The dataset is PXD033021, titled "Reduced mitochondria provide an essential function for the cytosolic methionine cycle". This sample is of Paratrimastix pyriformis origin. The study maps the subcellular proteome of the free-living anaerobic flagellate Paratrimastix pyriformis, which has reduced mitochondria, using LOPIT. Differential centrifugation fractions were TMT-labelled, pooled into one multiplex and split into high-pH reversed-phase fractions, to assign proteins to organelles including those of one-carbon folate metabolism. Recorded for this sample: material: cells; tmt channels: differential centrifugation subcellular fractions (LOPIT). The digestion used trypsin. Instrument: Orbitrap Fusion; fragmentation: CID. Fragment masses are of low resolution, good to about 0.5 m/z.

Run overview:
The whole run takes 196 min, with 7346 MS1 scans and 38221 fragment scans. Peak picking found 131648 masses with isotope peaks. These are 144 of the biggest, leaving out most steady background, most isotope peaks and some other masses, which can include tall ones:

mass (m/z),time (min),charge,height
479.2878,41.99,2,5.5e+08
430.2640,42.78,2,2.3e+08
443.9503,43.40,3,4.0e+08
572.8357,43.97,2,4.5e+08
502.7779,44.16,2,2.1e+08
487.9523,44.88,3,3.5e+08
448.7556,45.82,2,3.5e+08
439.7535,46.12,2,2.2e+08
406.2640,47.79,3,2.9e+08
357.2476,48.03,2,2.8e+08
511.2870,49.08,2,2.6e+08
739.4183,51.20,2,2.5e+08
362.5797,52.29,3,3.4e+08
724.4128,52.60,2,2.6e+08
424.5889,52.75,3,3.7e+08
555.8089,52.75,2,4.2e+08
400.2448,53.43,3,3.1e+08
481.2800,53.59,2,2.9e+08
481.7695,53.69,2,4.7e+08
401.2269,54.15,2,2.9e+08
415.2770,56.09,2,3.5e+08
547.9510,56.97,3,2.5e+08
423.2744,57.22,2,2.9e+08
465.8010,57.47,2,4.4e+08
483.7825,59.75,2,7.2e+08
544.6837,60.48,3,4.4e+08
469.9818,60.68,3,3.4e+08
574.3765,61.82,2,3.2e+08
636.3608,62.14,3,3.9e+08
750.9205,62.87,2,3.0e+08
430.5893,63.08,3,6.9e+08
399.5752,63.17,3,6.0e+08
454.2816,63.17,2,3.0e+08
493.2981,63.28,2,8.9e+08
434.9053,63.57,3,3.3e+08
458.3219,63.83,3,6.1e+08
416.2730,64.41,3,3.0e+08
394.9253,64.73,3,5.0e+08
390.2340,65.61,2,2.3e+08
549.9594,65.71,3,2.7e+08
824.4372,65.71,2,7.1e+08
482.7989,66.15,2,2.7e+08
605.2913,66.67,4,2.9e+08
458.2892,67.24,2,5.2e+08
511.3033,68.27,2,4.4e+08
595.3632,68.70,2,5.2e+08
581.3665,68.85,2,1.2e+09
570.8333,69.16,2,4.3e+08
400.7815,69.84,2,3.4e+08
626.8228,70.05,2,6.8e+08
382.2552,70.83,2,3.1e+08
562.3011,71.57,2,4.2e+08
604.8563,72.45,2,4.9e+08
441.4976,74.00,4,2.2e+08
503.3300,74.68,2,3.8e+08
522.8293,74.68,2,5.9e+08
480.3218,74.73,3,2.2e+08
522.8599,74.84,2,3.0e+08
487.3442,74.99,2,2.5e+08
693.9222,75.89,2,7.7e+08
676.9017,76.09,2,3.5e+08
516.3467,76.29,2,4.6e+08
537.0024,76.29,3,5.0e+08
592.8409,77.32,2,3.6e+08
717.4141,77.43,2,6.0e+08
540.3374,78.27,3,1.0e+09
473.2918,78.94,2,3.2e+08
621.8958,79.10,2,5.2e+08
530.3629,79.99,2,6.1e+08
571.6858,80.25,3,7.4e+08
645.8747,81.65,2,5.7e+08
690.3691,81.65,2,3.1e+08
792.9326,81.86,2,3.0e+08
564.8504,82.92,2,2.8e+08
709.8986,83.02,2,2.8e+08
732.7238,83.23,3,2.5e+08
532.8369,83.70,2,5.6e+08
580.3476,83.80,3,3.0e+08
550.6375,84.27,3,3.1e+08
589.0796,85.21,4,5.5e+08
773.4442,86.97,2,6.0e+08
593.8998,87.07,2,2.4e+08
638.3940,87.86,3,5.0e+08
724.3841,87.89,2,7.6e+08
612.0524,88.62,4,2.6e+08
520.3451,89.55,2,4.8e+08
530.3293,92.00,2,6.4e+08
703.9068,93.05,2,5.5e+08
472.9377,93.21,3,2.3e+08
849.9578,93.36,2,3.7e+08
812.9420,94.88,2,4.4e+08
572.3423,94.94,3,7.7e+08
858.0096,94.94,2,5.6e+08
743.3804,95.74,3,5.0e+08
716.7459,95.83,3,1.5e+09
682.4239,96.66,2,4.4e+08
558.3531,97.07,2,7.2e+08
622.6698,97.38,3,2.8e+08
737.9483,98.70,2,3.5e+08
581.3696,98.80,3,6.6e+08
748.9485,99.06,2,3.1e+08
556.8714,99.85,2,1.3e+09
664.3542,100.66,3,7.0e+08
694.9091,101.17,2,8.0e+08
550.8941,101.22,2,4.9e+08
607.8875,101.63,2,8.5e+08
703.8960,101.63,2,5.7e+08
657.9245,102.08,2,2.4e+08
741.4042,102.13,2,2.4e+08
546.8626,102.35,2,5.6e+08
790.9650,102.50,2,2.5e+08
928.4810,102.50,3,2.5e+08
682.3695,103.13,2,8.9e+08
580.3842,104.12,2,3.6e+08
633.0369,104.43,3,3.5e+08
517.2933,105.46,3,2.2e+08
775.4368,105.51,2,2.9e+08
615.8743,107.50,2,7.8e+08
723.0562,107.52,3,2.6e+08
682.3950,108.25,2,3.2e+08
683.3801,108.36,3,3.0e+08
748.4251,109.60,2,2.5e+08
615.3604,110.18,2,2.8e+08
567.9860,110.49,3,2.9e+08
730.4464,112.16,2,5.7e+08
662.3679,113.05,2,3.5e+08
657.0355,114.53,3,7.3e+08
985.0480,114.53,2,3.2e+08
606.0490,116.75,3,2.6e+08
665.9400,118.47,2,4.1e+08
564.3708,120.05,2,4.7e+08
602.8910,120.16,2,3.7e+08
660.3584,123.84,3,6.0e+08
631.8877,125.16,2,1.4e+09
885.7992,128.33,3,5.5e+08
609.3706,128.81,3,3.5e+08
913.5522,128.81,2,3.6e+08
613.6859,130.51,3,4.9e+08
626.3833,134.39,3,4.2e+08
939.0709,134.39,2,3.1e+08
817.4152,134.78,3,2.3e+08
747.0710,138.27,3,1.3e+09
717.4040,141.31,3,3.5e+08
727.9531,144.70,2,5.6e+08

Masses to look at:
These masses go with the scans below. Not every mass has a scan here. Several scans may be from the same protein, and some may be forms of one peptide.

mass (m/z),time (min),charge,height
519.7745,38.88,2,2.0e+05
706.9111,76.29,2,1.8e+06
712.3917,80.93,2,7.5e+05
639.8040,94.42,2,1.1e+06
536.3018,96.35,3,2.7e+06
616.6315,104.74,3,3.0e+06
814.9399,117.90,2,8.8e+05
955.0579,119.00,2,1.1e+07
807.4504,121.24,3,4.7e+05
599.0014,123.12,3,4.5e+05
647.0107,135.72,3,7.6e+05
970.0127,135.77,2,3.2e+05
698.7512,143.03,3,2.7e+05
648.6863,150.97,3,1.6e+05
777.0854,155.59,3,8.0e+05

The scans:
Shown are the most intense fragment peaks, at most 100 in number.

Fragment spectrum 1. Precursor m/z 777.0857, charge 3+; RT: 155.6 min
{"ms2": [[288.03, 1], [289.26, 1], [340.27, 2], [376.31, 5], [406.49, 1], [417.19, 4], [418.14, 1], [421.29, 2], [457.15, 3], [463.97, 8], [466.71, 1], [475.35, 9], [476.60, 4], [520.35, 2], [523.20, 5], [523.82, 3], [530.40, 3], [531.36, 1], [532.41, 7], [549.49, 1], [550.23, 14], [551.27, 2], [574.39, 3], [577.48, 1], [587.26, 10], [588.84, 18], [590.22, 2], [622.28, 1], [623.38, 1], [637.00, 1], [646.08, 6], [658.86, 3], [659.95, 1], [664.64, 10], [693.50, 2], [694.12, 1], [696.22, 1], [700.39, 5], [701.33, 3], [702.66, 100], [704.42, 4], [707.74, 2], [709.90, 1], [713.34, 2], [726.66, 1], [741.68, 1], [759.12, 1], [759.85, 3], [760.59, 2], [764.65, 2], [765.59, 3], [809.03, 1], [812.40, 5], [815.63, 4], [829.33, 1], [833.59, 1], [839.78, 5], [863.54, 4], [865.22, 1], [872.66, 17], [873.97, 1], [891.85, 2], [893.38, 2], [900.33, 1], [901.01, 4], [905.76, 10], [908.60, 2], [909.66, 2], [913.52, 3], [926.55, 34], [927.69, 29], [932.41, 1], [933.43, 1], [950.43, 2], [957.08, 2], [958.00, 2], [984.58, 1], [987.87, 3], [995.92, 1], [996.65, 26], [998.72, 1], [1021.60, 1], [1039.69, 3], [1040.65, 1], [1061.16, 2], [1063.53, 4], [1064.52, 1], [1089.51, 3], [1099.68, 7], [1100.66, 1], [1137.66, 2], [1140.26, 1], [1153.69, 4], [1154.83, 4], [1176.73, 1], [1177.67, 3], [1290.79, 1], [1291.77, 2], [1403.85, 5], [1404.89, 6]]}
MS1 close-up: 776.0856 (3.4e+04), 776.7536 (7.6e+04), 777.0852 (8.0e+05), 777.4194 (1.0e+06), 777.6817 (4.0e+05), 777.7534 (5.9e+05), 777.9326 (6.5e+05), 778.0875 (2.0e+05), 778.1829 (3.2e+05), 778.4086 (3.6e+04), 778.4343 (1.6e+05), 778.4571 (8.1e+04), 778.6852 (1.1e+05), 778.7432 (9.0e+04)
Shortlist:
1. [TMT6plex]-DSGTLC[Carbamidomethyl]SLLNLPELGLQNR (confidence 99%)
Source protein: ADP-ribosylation factor (PAPYR_10633, A0ABQ8U7B7)
Peak labels:
702.66: b11 2+
926.55: y8
588.84: b9 2+
587.26: y5
463.97: y8 2+
646.08: b10 2+
812.40: y7-NH3
700.39: y6
1403.85: b11
1063.53: b8
1153.69: y10
815.63: b13 2+
417.19: y3
530.40: y4
701.33: y6 isotope
1039.69: y9
957.08: b16 2+
520.35: y9 2+
693.50: b11-H2O 2+
1040.65: y9 isotope
1064.52: b8 isotope
418.14: y3 isotope

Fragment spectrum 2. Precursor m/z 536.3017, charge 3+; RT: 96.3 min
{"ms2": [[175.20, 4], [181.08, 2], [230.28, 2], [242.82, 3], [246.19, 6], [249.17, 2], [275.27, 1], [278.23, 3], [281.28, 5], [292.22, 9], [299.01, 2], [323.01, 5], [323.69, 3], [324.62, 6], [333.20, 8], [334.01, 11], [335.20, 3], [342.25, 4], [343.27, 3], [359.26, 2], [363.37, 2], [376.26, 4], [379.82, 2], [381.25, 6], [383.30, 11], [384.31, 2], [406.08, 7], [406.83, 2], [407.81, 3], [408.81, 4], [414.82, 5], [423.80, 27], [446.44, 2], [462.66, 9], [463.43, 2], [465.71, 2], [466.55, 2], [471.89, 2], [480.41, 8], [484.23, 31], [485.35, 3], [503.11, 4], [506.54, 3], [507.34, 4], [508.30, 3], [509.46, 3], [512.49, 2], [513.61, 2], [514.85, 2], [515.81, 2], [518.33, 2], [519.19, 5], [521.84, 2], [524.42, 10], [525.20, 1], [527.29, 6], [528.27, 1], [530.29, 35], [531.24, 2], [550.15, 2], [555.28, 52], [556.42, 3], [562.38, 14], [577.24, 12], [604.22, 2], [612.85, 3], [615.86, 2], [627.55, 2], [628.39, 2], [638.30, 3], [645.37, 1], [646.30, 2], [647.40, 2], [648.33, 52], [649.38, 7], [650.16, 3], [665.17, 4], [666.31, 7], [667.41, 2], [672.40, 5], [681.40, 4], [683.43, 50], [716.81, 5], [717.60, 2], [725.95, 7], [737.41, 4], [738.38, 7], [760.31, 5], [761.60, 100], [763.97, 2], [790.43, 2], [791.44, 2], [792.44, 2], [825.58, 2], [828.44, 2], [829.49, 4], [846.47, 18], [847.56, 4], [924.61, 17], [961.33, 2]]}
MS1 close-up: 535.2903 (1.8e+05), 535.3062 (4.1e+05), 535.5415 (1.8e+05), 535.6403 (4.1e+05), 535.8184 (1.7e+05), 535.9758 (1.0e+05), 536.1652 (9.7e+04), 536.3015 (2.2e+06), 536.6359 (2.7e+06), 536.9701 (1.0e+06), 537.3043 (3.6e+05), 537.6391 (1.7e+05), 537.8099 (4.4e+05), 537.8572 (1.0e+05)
Shortlist:
1. [TMT6plex]-LYAALYQATHAR (confidence 99%)
Source protein: AP-1 complex subunit gamma (PAPYR_5154, A0ABQ8UI29)
Peak labels:
761.60: b5
648.33: b4
555.28: y5
683.43: y6
530.29: precursor-H2O 3+
484.23: y4
423.80: y7 2+
846.47: y7
924.61: b6
562.38: b8 2+
577.24: b3
383.30: y3
462.66: b6 2+
480.41: y8 2+
333.20: y6-H2O 2+
649.38: b4 isotope
246.19: y2
847.56: y7 isotope
342.25: y6 2+
175.20: y1
556.42: y5 isotope
485.35: y4 isotope
384.31: y3 isotope

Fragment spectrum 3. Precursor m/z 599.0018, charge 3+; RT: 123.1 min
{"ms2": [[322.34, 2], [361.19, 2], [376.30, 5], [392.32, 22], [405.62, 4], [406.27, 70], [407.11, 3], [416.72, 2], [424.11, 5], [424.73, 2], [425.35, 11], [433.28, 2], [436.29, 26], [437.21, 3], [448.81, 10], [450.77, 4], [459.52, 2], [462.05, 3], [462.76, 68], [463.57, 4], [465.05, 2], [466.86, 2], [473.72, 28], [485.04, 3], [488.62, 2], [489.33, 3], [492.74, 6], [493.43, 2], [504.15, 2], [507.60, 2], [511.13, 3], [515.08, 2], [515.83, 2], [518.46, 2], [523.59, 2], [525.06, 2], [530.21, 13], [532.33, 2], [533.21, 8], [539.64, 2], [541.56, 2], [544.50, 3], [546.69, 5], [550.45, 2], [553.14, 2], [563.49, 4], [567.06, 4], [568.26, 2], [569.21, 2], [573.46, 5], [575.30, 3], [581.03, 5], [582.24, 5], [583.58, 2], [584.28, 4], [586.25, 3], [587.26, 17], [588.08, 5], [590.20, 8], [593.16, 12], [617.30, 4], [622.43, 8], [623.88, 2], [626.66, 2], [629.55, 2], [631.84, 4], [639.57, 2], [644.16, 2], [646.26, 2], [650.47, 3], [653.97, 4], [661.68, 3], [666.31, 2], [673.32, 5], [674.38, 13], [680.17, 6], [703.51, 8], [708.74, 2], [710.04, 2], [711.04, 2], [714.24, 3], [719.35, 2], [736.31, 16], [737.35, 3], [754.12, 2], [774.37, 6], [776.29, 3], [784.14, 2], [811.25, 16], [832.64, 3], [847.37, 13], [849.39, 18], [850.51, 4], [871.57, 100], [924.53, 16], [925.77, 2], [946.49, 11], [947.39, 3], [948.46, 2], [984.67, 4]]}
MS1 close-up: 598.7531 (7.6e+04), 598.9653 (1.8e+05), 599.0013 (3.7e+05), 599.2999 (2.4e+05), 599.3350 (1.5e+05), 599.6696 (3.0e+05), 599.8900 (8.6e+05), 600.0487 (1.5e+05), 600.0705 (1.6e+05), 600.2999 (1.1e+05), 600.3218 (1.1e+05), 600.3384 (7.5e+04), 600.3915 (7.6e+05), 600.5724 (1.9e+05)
Shortlist: not identified

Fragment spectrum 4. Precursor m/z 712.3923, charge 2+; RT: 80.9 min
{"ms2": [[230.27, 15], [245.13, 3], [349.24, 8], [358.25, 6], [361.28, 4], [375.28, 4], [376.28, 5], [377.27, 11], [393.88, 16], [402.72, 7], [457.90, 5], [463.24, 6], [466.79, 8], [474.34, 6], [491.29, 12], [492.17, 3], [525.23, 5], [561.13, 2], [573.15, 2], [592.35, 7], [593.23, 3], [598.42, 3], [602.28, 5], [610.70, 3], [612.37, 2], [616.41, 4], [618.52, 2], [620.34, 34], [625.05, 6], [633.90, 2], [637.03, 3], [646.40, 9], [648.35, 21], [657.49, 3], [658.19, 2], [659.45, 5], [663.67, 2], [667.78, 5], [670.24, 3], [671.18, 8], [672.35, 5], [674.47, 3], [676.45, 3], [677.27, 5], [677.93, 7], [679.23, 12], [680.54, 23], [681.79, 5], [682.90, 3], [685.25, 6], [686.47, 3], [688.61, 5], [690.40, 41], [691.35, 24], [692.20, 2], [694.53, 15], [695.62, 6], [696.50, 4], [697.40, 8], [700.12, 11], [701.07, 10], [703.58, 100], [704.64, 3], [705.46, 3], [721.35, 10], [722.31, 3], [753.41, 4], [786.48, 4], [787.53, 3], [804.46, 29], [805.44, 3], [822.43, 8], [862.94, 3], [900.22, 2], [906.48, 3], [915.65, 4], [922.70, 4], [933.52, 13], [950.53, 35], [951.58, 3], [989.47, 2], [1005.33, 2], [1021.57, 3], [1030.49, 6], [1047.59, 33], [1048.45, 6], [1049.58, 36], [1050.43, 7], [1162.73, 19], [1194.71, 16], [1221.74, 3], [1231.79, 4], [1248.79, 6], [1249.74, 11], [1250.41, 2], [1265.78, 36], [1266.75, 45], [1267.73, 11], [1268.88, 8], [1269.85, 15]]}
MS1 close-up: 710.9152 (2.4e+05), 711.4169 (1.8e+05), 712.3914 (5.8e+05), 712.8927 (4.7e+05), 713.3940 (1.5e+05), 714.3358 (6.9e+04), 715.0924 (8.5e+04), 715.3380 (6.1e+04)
Shortlist:
1. [TMT6plex]-FNETTQVLSR (confidence 99%)
Source protein: ADP-ribosylation factor (PAPYR_10633, A0ABQ8U7B7)
Peak labels:
1049.58: b7
950.53: b6
620.34: b3
1047.59: y9
804.46: y7
1162.73: b8
393.88: y7-H2O 2+
933.52: y8
491.29: b2
377.27: b1
1249.74: b9
721.35: b4
822.43: b5
349.24: a1
592.35: a3
1050.43: b7 isotope
358.25: y3-NH3
463.24: a2
1048.45: y9 isotope
786.48: y7-H2O
375.28: y3
245.13: y2-NH3
1221.74: a9
722.31: b4 isotope
951.58: b6 isotope
1021.57: a7
492.17: b2 isotope

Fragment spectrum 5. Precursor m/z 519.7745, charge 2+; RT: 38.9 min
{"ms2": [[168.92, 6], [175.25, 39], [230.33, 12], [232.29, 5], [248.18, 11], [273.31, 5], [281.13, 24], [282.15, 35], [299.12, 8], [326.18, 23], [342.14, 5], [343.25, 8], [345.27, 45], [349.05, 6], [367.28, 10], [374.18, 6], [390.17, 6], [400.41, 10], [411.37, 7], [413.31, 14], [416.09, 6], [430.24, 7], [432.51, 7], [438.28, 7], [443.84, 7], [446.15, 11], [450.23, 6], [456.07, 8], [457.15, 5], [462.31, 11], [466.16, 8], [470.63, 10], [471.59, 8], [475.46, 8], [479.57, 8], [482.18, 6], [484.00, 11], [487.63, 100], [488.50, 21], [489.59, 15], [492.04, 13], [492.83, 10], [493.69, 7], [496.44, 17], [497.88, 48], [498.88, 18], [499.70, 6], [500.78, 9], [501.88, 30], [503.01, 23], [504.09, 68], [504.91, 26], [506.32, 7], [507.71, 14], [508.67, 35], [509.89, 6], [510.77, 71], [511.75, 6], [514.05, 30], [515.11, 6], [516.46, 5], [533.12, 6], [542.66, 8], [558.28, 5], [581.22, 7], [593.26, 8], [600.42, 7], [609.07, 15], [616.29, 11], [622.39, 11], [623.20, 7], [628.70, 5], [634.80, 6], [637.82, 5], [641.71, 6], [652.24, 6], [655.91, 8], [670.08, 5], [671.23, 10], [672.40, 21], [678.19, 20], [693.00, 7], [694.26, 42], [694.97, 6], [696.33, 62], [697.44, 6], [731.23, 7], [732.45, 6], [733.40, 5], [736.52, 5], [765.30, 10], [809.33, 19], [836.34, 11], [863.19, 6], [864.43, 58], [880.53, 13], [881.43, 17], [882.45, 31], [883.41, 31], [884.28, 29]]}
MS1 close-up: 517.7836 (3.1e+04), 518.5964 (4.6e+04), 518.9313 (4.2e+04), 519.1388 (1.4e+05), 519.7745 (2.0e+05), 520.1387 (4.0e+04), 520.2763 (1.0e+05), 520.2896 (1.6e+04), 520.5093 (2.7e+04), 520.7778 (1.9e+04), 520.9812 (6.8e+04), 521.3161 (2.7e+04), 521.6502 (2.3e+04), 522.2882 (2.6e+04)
Shortlist:
1. [TMT6plex]-DTYSPAR (confidence 55%)
Source protein: Protein CLP1 homolog (PAPYR_3092, A0ABQ8UU00), if the peptide is right
Peak labels:
510.77: precursor-H2O 2+
696.33: b4
864.43: b6
345.27: b1
694.26: y6
175.25: y1
326.18: y3-NH3
446.15: b2
593.26: y5
343.25: y3
430.24: y4
581.22: a3
697.44: b4 isotope

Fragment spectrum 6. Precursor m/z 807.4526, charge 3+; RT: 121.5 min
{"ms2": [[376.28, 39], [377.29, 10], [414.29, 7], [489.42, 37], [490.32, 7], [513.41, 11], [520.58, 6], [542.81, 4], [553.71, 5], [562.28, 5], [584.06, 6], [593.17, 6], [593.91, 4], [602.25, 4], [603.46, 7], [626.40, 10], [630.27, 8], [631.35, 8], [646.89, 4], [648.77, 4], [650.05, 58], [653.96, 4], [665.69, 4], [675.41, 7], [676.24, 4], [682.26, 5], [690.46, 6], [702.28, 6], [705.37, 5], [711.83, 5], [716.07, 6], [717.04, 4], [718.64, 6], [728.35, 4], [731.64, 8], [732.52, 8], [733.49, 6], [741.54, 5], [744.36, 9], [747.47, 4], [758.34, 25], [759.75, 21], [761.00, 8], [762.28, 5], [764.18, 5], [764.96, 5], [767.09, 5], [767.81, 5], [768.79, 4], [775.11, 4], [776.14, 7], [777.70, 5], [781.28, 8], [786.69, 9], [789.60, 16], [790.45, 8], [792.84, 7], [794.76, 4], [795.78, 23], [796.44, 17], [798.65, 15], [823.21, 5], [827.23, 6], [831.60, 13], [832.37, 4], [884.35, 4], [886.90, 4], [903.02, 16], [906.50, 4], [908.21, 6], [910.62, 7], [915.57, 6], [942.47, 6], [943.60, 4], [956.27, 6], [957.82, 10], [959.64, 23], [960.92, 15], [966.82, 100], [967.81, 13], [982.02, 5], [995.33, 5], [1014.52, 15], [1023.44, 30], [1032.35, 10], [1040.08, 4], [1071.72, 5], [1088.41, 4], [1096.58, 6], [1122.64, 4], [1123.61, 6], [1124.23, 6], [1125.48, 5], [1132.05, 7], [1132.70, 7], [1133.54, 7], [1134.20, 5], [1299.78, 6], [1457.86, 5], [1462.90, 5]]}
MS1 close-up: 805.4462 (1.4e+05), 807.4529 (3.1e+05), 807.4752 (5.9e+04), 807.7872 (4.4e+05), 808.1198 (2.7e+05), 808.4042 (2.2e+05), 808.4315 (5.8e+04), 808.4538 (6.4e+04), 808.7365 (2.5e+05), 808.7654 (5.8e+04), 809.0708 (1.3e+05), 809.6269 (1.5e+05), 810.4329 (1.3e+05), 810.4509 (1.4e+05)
Shortlist:
1. [TMT6plex]-SALEQPTTQLYGADNLLK[TMT6plex] (confidence 99%)
Source protein: Uncharacterized protein (PAPYR_5118, A0ABQ8UMY0)
Peak labels:
966.82: b16 2+
650.05: b10 2+
376.28: y1
489.42: y2
1023.44: b17 2+
758.34: b5
959.64: y7
795.78: b13 2+
759.75: b12 2+
960.92: y15 2+
831.60: y5
957.82: b16-H2O 2+
377.29: y1 isotope
786.69: b13-H2O 2+
490.32: y2 isotope
1122.64: y8

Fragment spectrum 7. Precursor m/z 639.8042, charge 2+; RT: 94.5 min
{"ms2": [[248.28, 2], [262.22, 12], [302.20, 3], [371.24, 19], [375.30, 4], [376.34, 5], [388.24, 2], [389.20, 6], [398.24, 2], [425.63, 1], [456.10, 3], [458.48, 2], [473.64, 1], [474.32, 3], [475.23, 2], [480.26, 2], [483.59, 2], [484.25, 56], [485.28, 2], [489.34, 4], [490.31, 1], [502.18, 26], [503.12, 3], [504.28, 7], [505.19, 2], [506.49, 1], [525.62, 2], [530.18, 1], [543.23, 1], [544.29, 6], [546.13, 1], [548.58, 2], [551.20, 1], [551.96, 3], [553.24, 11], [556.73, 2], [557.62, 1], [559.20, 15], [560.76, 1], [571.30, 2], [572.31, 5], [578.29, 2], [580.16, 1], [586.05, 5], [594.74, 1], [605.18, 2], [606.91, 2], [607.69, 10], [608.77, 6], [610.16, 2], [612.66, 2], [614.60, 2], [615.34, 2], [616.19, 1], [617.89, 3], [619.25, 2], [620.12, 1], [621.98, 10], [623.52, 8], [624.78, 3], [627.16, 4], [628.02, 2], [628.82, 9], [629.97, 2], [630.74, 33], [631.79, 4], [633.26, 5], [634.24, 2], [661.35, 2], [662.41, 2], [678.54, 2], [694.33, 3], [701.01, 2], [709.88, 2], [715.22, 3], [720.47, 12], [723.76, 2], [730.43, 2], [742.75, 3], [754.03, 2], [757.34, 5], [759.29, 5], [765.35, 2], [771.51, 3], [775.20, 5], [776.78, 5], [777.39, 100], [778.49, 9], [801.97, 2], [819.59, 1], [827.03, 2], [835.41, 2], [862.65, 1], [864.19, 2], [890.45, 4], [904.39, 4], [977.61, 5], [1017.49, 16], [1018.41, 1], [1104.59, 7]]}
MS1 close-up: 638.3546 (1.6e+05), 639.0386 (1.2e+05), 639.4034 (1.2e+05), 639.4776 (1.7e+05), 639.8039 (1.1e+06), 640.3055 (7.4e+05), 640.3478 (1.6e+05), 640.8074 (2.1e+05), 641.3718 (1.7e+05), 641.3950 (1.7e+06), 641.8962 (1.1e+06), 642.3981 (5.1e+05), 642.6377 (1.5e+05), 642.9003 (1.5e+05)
Shortlist:
1. [Acetyl]-MQSIGSEELSR (confidence 99%)
Source protein: L-amino acid N-acyltransferase YncA (PAPYR_802, A0ABQ8UUH9)
Peak labels:
777.39: y7
484.25: b4-H2O
630.74: precursor-H2O 2+
502.18: b4
371.24: b3-H2O
1017.49: b9
559.20: b5
720.47: y6
262.22: y2
553.24: y10 2+
778.49: y7 isotope
504.28: y4
1104.59: b10
389.20: b3
977.61: y9
757.34: b7-H2O
633.26: y5
890.45: y8
489.34: y9 2+
375.30: y3
904.39: b8
474.32: a4
503.12: b4 isotope
302.20: b2
634.24: y5 isotope
505.19: y4 isotope
1018.41: b9 isotope

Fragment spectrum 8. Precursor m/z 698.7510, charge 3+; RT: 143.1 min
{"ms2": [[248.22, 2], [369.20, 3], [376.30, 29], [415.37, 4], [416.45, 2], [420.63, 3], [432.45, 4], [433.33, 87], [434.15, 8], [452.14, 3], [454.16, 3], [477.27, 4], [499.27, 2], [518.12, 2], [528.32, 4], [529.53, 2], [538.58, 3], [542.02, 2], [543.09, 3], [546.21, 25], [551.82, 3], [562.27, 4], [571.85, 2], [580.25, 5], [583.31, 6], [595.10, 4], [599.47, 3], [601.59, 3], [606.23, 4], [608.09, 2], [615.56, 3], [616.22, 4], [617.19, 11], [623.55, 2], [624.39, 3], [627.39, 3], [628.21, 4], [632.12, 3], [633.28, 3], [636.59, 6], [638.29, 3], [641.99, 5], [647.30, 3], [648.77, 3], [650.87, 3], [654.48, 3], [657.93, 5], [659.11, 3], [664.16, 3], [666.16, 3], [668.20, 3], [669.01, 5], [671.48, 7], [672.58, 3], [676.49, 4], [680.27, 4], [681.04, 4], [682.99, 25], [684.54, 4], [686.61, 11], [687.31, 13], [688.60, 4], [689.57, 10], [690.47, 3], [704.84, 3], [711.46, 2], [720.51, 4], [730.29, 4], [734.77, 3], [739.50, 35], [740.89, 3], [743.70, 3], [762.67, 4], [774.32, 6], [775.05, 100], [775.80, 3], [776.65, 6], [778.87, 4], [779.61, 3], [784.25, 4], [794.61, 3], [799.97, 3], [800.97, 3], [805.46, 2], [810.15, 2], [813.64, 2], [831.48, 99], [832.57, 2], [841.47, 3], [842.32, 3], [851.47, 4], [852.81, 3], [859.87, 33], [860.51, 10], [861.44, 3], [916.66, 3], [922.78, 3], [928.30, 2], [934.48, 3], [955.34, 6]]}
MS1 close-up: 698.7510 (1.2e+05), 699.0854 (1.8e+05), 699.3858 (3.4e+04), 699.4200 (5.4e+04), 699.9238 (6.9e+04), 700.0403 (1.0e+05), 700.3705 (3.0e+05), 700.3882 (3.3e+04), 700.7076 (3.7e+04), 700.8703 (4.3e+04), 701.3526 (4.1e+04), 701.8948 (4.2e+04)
Shortlist:
1. [TMT6plex]-FVYSTGAPLGAALALGK[TMT6plex] (confidence 98%)
Source protein: Adhesin-like protein (PAPYR_9326, A0ABQ8UE85)
Peak labels:
775.05: b14 2+
831.48: b15 2+
433.33: y2
739.50: b13 2+
859.87: b16 2+ or y16 2+
376.30: y1
546.21: y3
682.99: b12 2+
617.19: y4
434.15: y2 isotope
955.34: b7

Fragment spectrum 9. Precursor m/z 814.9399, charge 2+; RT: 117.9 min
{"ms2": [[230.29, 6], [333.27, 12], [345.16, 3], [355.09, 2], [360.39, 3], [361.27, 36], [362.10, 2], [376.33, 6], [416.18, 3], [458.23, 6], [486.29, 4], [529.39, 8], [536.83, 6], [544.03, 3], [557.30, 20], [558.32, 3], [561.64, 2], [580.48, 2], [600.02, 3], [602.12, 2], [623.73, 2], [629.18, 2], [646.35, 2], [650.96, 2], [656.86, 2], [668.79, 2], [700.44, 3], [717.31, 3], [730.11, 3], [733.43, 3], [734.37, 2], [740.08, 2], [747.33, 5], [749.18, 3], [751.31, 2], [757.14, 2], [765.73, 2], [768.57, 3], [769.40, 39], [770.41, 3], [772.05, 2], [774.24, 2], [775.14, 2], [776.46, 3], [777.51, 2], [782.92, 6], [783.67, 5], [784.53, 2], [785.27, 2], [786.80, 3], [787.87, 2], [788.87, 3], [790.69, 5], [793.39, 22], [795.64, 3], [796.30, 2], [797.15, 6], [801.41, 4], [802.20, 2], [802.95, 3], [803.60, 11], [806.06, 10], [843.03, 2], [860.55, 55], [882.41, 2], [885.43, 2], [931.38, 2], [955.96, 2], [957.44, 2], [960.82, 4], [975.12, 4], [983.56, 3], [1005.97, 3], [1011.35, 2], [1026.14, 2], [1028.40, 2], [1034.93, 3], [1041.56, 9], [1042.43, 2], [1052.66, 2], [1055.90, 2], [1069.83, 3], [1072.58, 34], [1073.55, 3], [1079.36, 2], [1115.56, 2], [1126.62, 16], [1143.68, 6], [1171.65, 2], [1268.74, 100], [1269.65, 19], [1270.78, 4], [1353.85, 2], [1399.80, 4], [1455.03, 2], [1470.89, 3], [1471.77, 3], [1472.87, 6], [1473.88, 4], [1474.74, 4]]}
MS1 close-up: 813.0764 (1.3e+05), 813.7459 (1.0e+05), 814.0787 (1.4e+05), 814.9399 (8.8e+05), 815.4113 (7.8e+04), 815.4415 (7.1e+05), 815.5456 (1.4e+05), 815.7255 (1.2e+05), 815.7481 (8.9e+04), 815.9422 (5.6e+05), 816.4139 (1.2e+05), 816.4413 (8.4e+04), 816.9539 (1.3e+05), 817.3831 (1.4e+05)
Shortlist:
1. [TMT6plex]-MPVPDLTC[Carbamidomethyl]PLTR (confidence 99%)
Source protein: AP-1 complex subunit gamma (PAPYR_5154, A0ABQ8UI29)
Peak labels:
1268.74: y11
860.55: y7
769.40: b5
361.27: b1
1072.58: y9
557.30: b3
1269.65: y11 isotope
1126.62: b8-NH3
333.27: a1
806.06: precursor-H2O 2+
529.39: a3
458.23: b2
1143.68: b8
747.33: y6
486.29: y4
1073.55: y9 isotope
770.41: b5 isotope
983.56: b7
558.32: b3 isotope
751.31: b5-H2O
646.35: y5
1171.65: y10
882.41: b6
362.10: b1 isotope

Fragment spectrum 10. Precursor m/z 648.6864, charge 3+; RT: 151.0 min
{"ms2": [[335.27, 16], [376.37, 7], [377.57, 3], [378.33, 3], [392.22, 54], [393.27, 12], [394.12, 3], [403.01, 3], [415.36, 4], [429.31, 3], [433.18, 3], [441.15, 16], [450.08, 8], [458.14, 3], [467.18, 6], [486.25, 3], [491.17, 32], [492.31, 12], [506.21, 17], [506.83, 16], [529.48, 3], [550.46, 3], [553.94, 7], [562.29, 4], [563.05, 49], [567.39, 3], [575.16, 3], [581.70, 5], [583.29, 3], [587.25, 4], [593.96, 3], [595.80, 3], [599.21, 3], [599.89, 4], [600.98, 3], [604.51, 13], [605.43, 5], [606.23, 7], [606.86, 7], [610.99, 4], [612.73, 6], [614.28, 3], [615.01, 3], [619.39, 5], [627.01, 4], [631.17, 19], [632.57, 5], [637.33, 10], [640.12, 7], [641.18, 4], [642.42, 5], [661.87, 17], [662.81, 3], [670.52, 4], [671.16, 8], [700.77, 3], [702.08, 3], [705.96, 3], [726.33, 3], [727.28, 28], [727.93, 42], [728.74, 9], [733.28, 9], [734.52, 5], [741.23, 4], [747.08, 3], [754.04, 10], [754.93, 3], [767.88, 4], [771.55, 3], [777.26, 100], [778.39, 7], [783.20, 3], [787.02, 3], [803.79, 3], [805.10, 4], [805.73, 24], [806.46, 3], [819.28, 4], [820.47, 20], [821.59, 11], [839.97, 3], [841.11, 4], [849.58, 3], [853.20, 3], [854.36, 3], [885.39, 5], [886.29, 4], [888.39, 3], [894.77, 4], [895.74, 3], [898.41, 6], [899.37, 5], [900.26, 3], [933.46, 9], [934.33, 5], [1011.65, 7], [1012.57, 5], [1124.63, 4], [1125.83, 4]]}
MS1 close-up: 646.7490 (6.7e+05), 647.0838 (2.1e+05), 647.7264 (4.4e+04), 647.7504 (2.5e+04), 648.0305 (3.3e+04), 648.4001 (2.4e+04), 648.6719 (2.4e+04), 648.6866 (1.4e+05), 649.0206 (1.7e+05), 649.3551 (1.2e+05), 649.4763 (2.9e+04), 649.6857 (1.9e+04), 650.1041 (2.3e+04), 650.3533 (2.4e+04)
Shortlist:
1. [TMT6plex]-ANPELSGLISEIVGC[Carbamidomethyl]R (confidence 99%)
Source protein: Adhesin-like protein (PAPYR_9326, A0ABQ8UE85)
Peak labels:
777.26: b13 2+
392.22: y3
563.05: b9 2+
491.17: y4
727.28: b12 2+
805.73: b14 2+
820.47: y7
506.21: b8 2+
661.87: b11-H2O 2+
335.27: y2
604.51: y5
492.31: y4 isotope
393.27: y3 isotope
821.59: y7 isotope
733.28: y6
933.46: y8
1011.65: b8
898.41: b7
934.33: y8 isotope
605.43: y5 isotope
1012.57: b8 isotope
1124.63: b9
415.36: b2

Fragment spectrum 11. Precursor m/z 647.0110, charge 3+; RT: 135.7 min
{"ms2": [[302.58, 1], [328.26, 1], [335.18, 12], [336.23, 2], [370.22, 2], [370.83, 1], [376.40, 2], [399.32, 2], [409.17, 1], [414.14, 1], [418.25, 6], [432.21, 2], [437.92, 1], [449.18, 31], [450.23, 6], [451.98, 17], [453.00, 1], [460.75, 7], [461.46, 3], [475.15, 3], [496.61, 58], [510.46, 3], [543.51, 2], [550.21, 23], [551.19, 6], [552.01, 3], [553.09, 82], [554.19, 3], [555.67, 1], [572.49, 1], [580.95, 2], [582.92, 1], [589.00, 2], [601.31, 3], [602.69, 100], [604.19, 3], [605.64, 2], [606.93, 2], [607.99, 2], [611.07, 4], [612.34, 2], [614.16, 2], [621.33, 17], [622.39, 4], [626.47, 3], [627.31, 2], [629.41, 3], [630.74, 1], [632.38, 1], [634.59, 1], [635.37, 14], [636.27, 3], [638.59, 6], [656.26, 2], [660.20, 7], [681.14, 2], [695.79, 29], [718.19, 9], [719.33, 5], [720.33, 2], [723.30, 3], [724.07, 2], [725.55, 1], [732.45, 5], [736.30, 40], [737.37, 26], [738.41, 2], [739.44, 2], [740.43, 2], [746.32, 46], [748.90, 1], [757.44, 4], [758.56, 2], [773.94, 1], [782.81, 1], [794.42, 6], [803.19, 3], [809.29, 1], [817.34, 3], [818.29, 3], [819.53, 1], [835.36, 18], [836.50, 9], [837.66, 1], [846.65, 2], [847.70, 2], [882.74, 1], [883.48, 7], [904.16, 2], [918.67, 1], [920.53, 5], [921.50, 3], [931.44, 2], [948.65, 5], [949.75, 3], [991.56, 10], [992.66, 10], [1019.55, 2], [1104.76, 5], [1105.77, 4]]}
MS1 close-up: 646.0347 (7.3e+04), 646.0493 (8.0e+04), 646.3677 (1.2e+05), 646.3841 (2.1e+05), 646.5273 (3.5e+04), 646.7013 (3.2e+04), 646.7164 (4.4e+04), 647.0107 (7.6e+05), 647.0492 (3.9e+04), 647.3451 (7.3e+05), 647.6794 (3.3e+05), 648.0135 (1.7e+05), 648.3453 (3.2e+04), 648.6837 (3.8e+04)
Shortlist:
1. [TMT6plex]-ALELTYALVDATNC[Carbamidomethyl]R (confidence 99%)
Source protein: AP-1 complex subunit gamma (PAPYR_5154, A0ABQ8UI29)
Peak labels:
602.69: b9 2+
553.09: b8 2+
496.61: b7 2+
746.32: b12 2+
736.30: y6
449.18: y3
695.79: b11 2+
550.21: y4
835.36: y7
621.33: y5
335.18: y2
991.56: b7
718.19: y6-H2O
836.50: y7 isotope
450.23: y3 isotope
551.19: y4 isotope
418.25: y7 2+
920.53: b6
1104.76: b8
757.44: b5
622.39: y5 isotope
817.34: y7-H2O
921.50: b6 isotope
739.44: b5-H2O
1019.55: y9
758.56: b5 isotope

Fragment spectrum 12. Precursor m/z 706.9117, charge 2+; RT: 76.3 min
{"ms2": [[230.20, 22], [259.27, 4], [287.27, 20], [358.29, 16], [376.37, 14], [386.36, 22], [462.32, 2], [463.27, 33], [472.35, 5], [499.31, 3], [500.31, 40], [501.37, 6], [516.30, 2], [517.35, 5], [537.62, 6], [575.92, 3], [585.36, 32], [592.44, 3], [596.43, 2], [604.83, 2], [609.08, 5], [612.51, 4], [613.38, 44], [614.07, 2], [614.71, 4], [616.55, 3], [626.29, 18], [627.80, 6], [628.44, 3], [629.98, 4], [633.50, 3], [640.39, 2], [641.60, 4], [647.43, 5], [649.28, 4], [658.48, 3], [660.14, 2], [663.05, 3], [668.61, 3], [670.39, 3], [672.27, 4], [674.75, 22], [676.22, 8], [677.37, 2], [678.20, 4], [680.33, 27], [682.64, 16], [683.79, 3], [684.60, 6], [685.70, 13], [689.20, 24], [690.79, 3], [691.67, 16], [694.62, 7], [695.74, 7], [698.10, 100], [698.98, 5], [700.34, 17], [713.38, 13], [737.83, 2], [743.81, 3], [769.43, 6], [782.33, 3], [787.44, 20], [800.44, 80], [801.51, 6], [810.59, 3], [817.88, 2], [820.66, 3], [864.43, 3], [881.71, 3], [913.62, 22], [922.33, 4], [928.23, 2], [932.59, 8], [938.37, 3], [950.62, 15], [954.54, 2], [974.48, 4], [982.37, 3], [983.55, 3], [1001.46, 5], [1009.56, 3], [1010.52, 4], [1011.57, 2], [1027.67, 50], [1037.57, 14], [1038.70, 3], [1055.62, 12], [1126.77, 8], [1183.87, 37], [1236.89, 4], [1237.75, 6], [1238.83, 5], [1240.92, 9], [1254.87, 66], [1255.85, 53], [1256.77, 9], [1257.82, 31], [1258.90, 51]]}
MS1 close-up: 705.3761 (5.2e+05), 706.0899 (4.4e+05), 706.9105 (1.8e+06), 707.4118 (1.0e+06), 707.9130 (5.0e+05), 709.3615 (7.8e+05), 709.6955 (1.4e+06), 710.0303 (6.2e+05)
Shortlist:
1. [TMT6plex]-GVNISSYSK[TMT6plex] (confidence 99%)
Source protein: Glycoside hydrolase family 5 domain-containing protein (PAPYR_4874, A0ABQ8URF9)
Peak labels:
698.10: precursor-H2O 2+
800.44: y5
1027.67: y7
613.38: b4
500.31: b3
463.27: y2
913.62: y6
386.36: b2
787.44: b6
287.27: b1
626.29: y3
700.34: b5
358.29: a2 or y1-H2O
950.62: b7
1037.57: b8
376.37: y1
713.38: y4
932.59: b7-H2O
1126.77: y8
801.51: y5 isotope
769.43: b6-H2O
501.37: b3 isotope
472.35: a3
259.27: a1
1010.52: y7-NH3
1038.70: b8 isotope
596.43: b4-NH3
1011.57: y7-NH3 isotope

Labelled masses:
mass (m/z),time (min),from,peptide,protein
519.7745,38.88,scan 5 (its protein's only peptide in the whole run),[TMT6plex]-DTYSPAR (uncertain),"Protein CLP1 homolog (A0ABQ8UU00), if the peptide is right (rests on one peptide)"
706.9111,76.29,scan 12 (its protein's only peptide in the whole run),[TMT6plex]-GVNISSYSK[TMT6plex],Glycoside hydrolase family 5 domain-containing protein (A0ABQ8URF9) (rests on one peptide)
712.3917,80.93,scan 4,[TMT6plex]-FNETTQVLSR,ADP-ribosylation factor (A0ABQ8U7B7)
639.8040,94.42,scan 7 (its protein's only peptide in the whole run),[Acetyl]-MQSIGSEELSR,L-amino acid N-acyltransferase YncA (A0ABQ8UUH9) (rests on one peptide)
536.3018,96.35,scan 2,[TMT6plex]-LYAALYQATHAR,AP-1 complex subunit gamma (A0ABQ8UI29)
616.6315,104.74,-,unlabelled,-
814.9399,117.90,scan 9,[TMT6plex]-MPVPDLTC[Carbamidomethyl]PLTR,AP-1 complex subunit gamma (A0ABQ8UI29)
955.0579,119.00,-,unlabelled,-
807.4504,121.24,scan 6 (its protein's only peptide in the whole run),[TMT6plex]-SALEQPTTQLYGADNLLK[TMT6plex],Uncharacterized protein (A0ABQ8UMY0) (rests on one peptide)
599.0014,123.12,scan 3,unlabelled,-
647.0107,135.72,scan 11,[TMT6plex]-ALELTYALVDATNC[Carbamidomethyl]R,AP-1 complex subunit gamma (A0ABQ8UI29)
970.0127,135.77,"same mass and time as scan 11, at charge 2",[TMT6plex]-ALELTYALVDATNC[Carbamidomethyl]R,AP-1 complex subunit gamma (A0ABQ8UI29)
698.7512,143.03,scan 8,[TMT6plex]-FVYSTGAPLGAALALGK[TMT6plex],Adhesin-like protein (A0ABQ8UE85)
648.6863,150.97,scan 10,[TMT6plex]-ANPELSGLISEIVGC[Carbamidomethyl]R,Adhesin-like protein (A0ABQ8UE85)
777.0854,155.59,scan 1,[TMT6plex]-DSGTLC[Carbamidomethyl]SLLNLPELGLQNR,ADP-ribosylation factor (A0ABQ8U7B7)

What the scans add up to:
- Scans 1 and 4: 2 peptides of ADP-ribosylation factor (PAPYR_10633, A0ABQ8U7B7). These scans cover residues 97-106 and 132-150 of its 179 residues.
- Scans 2, 9 and 11: 3 peptides of AP-1 complex subunit gamma (PAPYR_5154, A0ABQ8UI29). These scans cover residues 406-420, 500-511 and 659-670 of its 689 residues.
- Scans 8 and 10: 2 peptides of Adhesin-like protein (PAPYR_9326, A0ABQ8UE85). These scans cover residues 729-744 and 1513-1529 of its 1575 residues.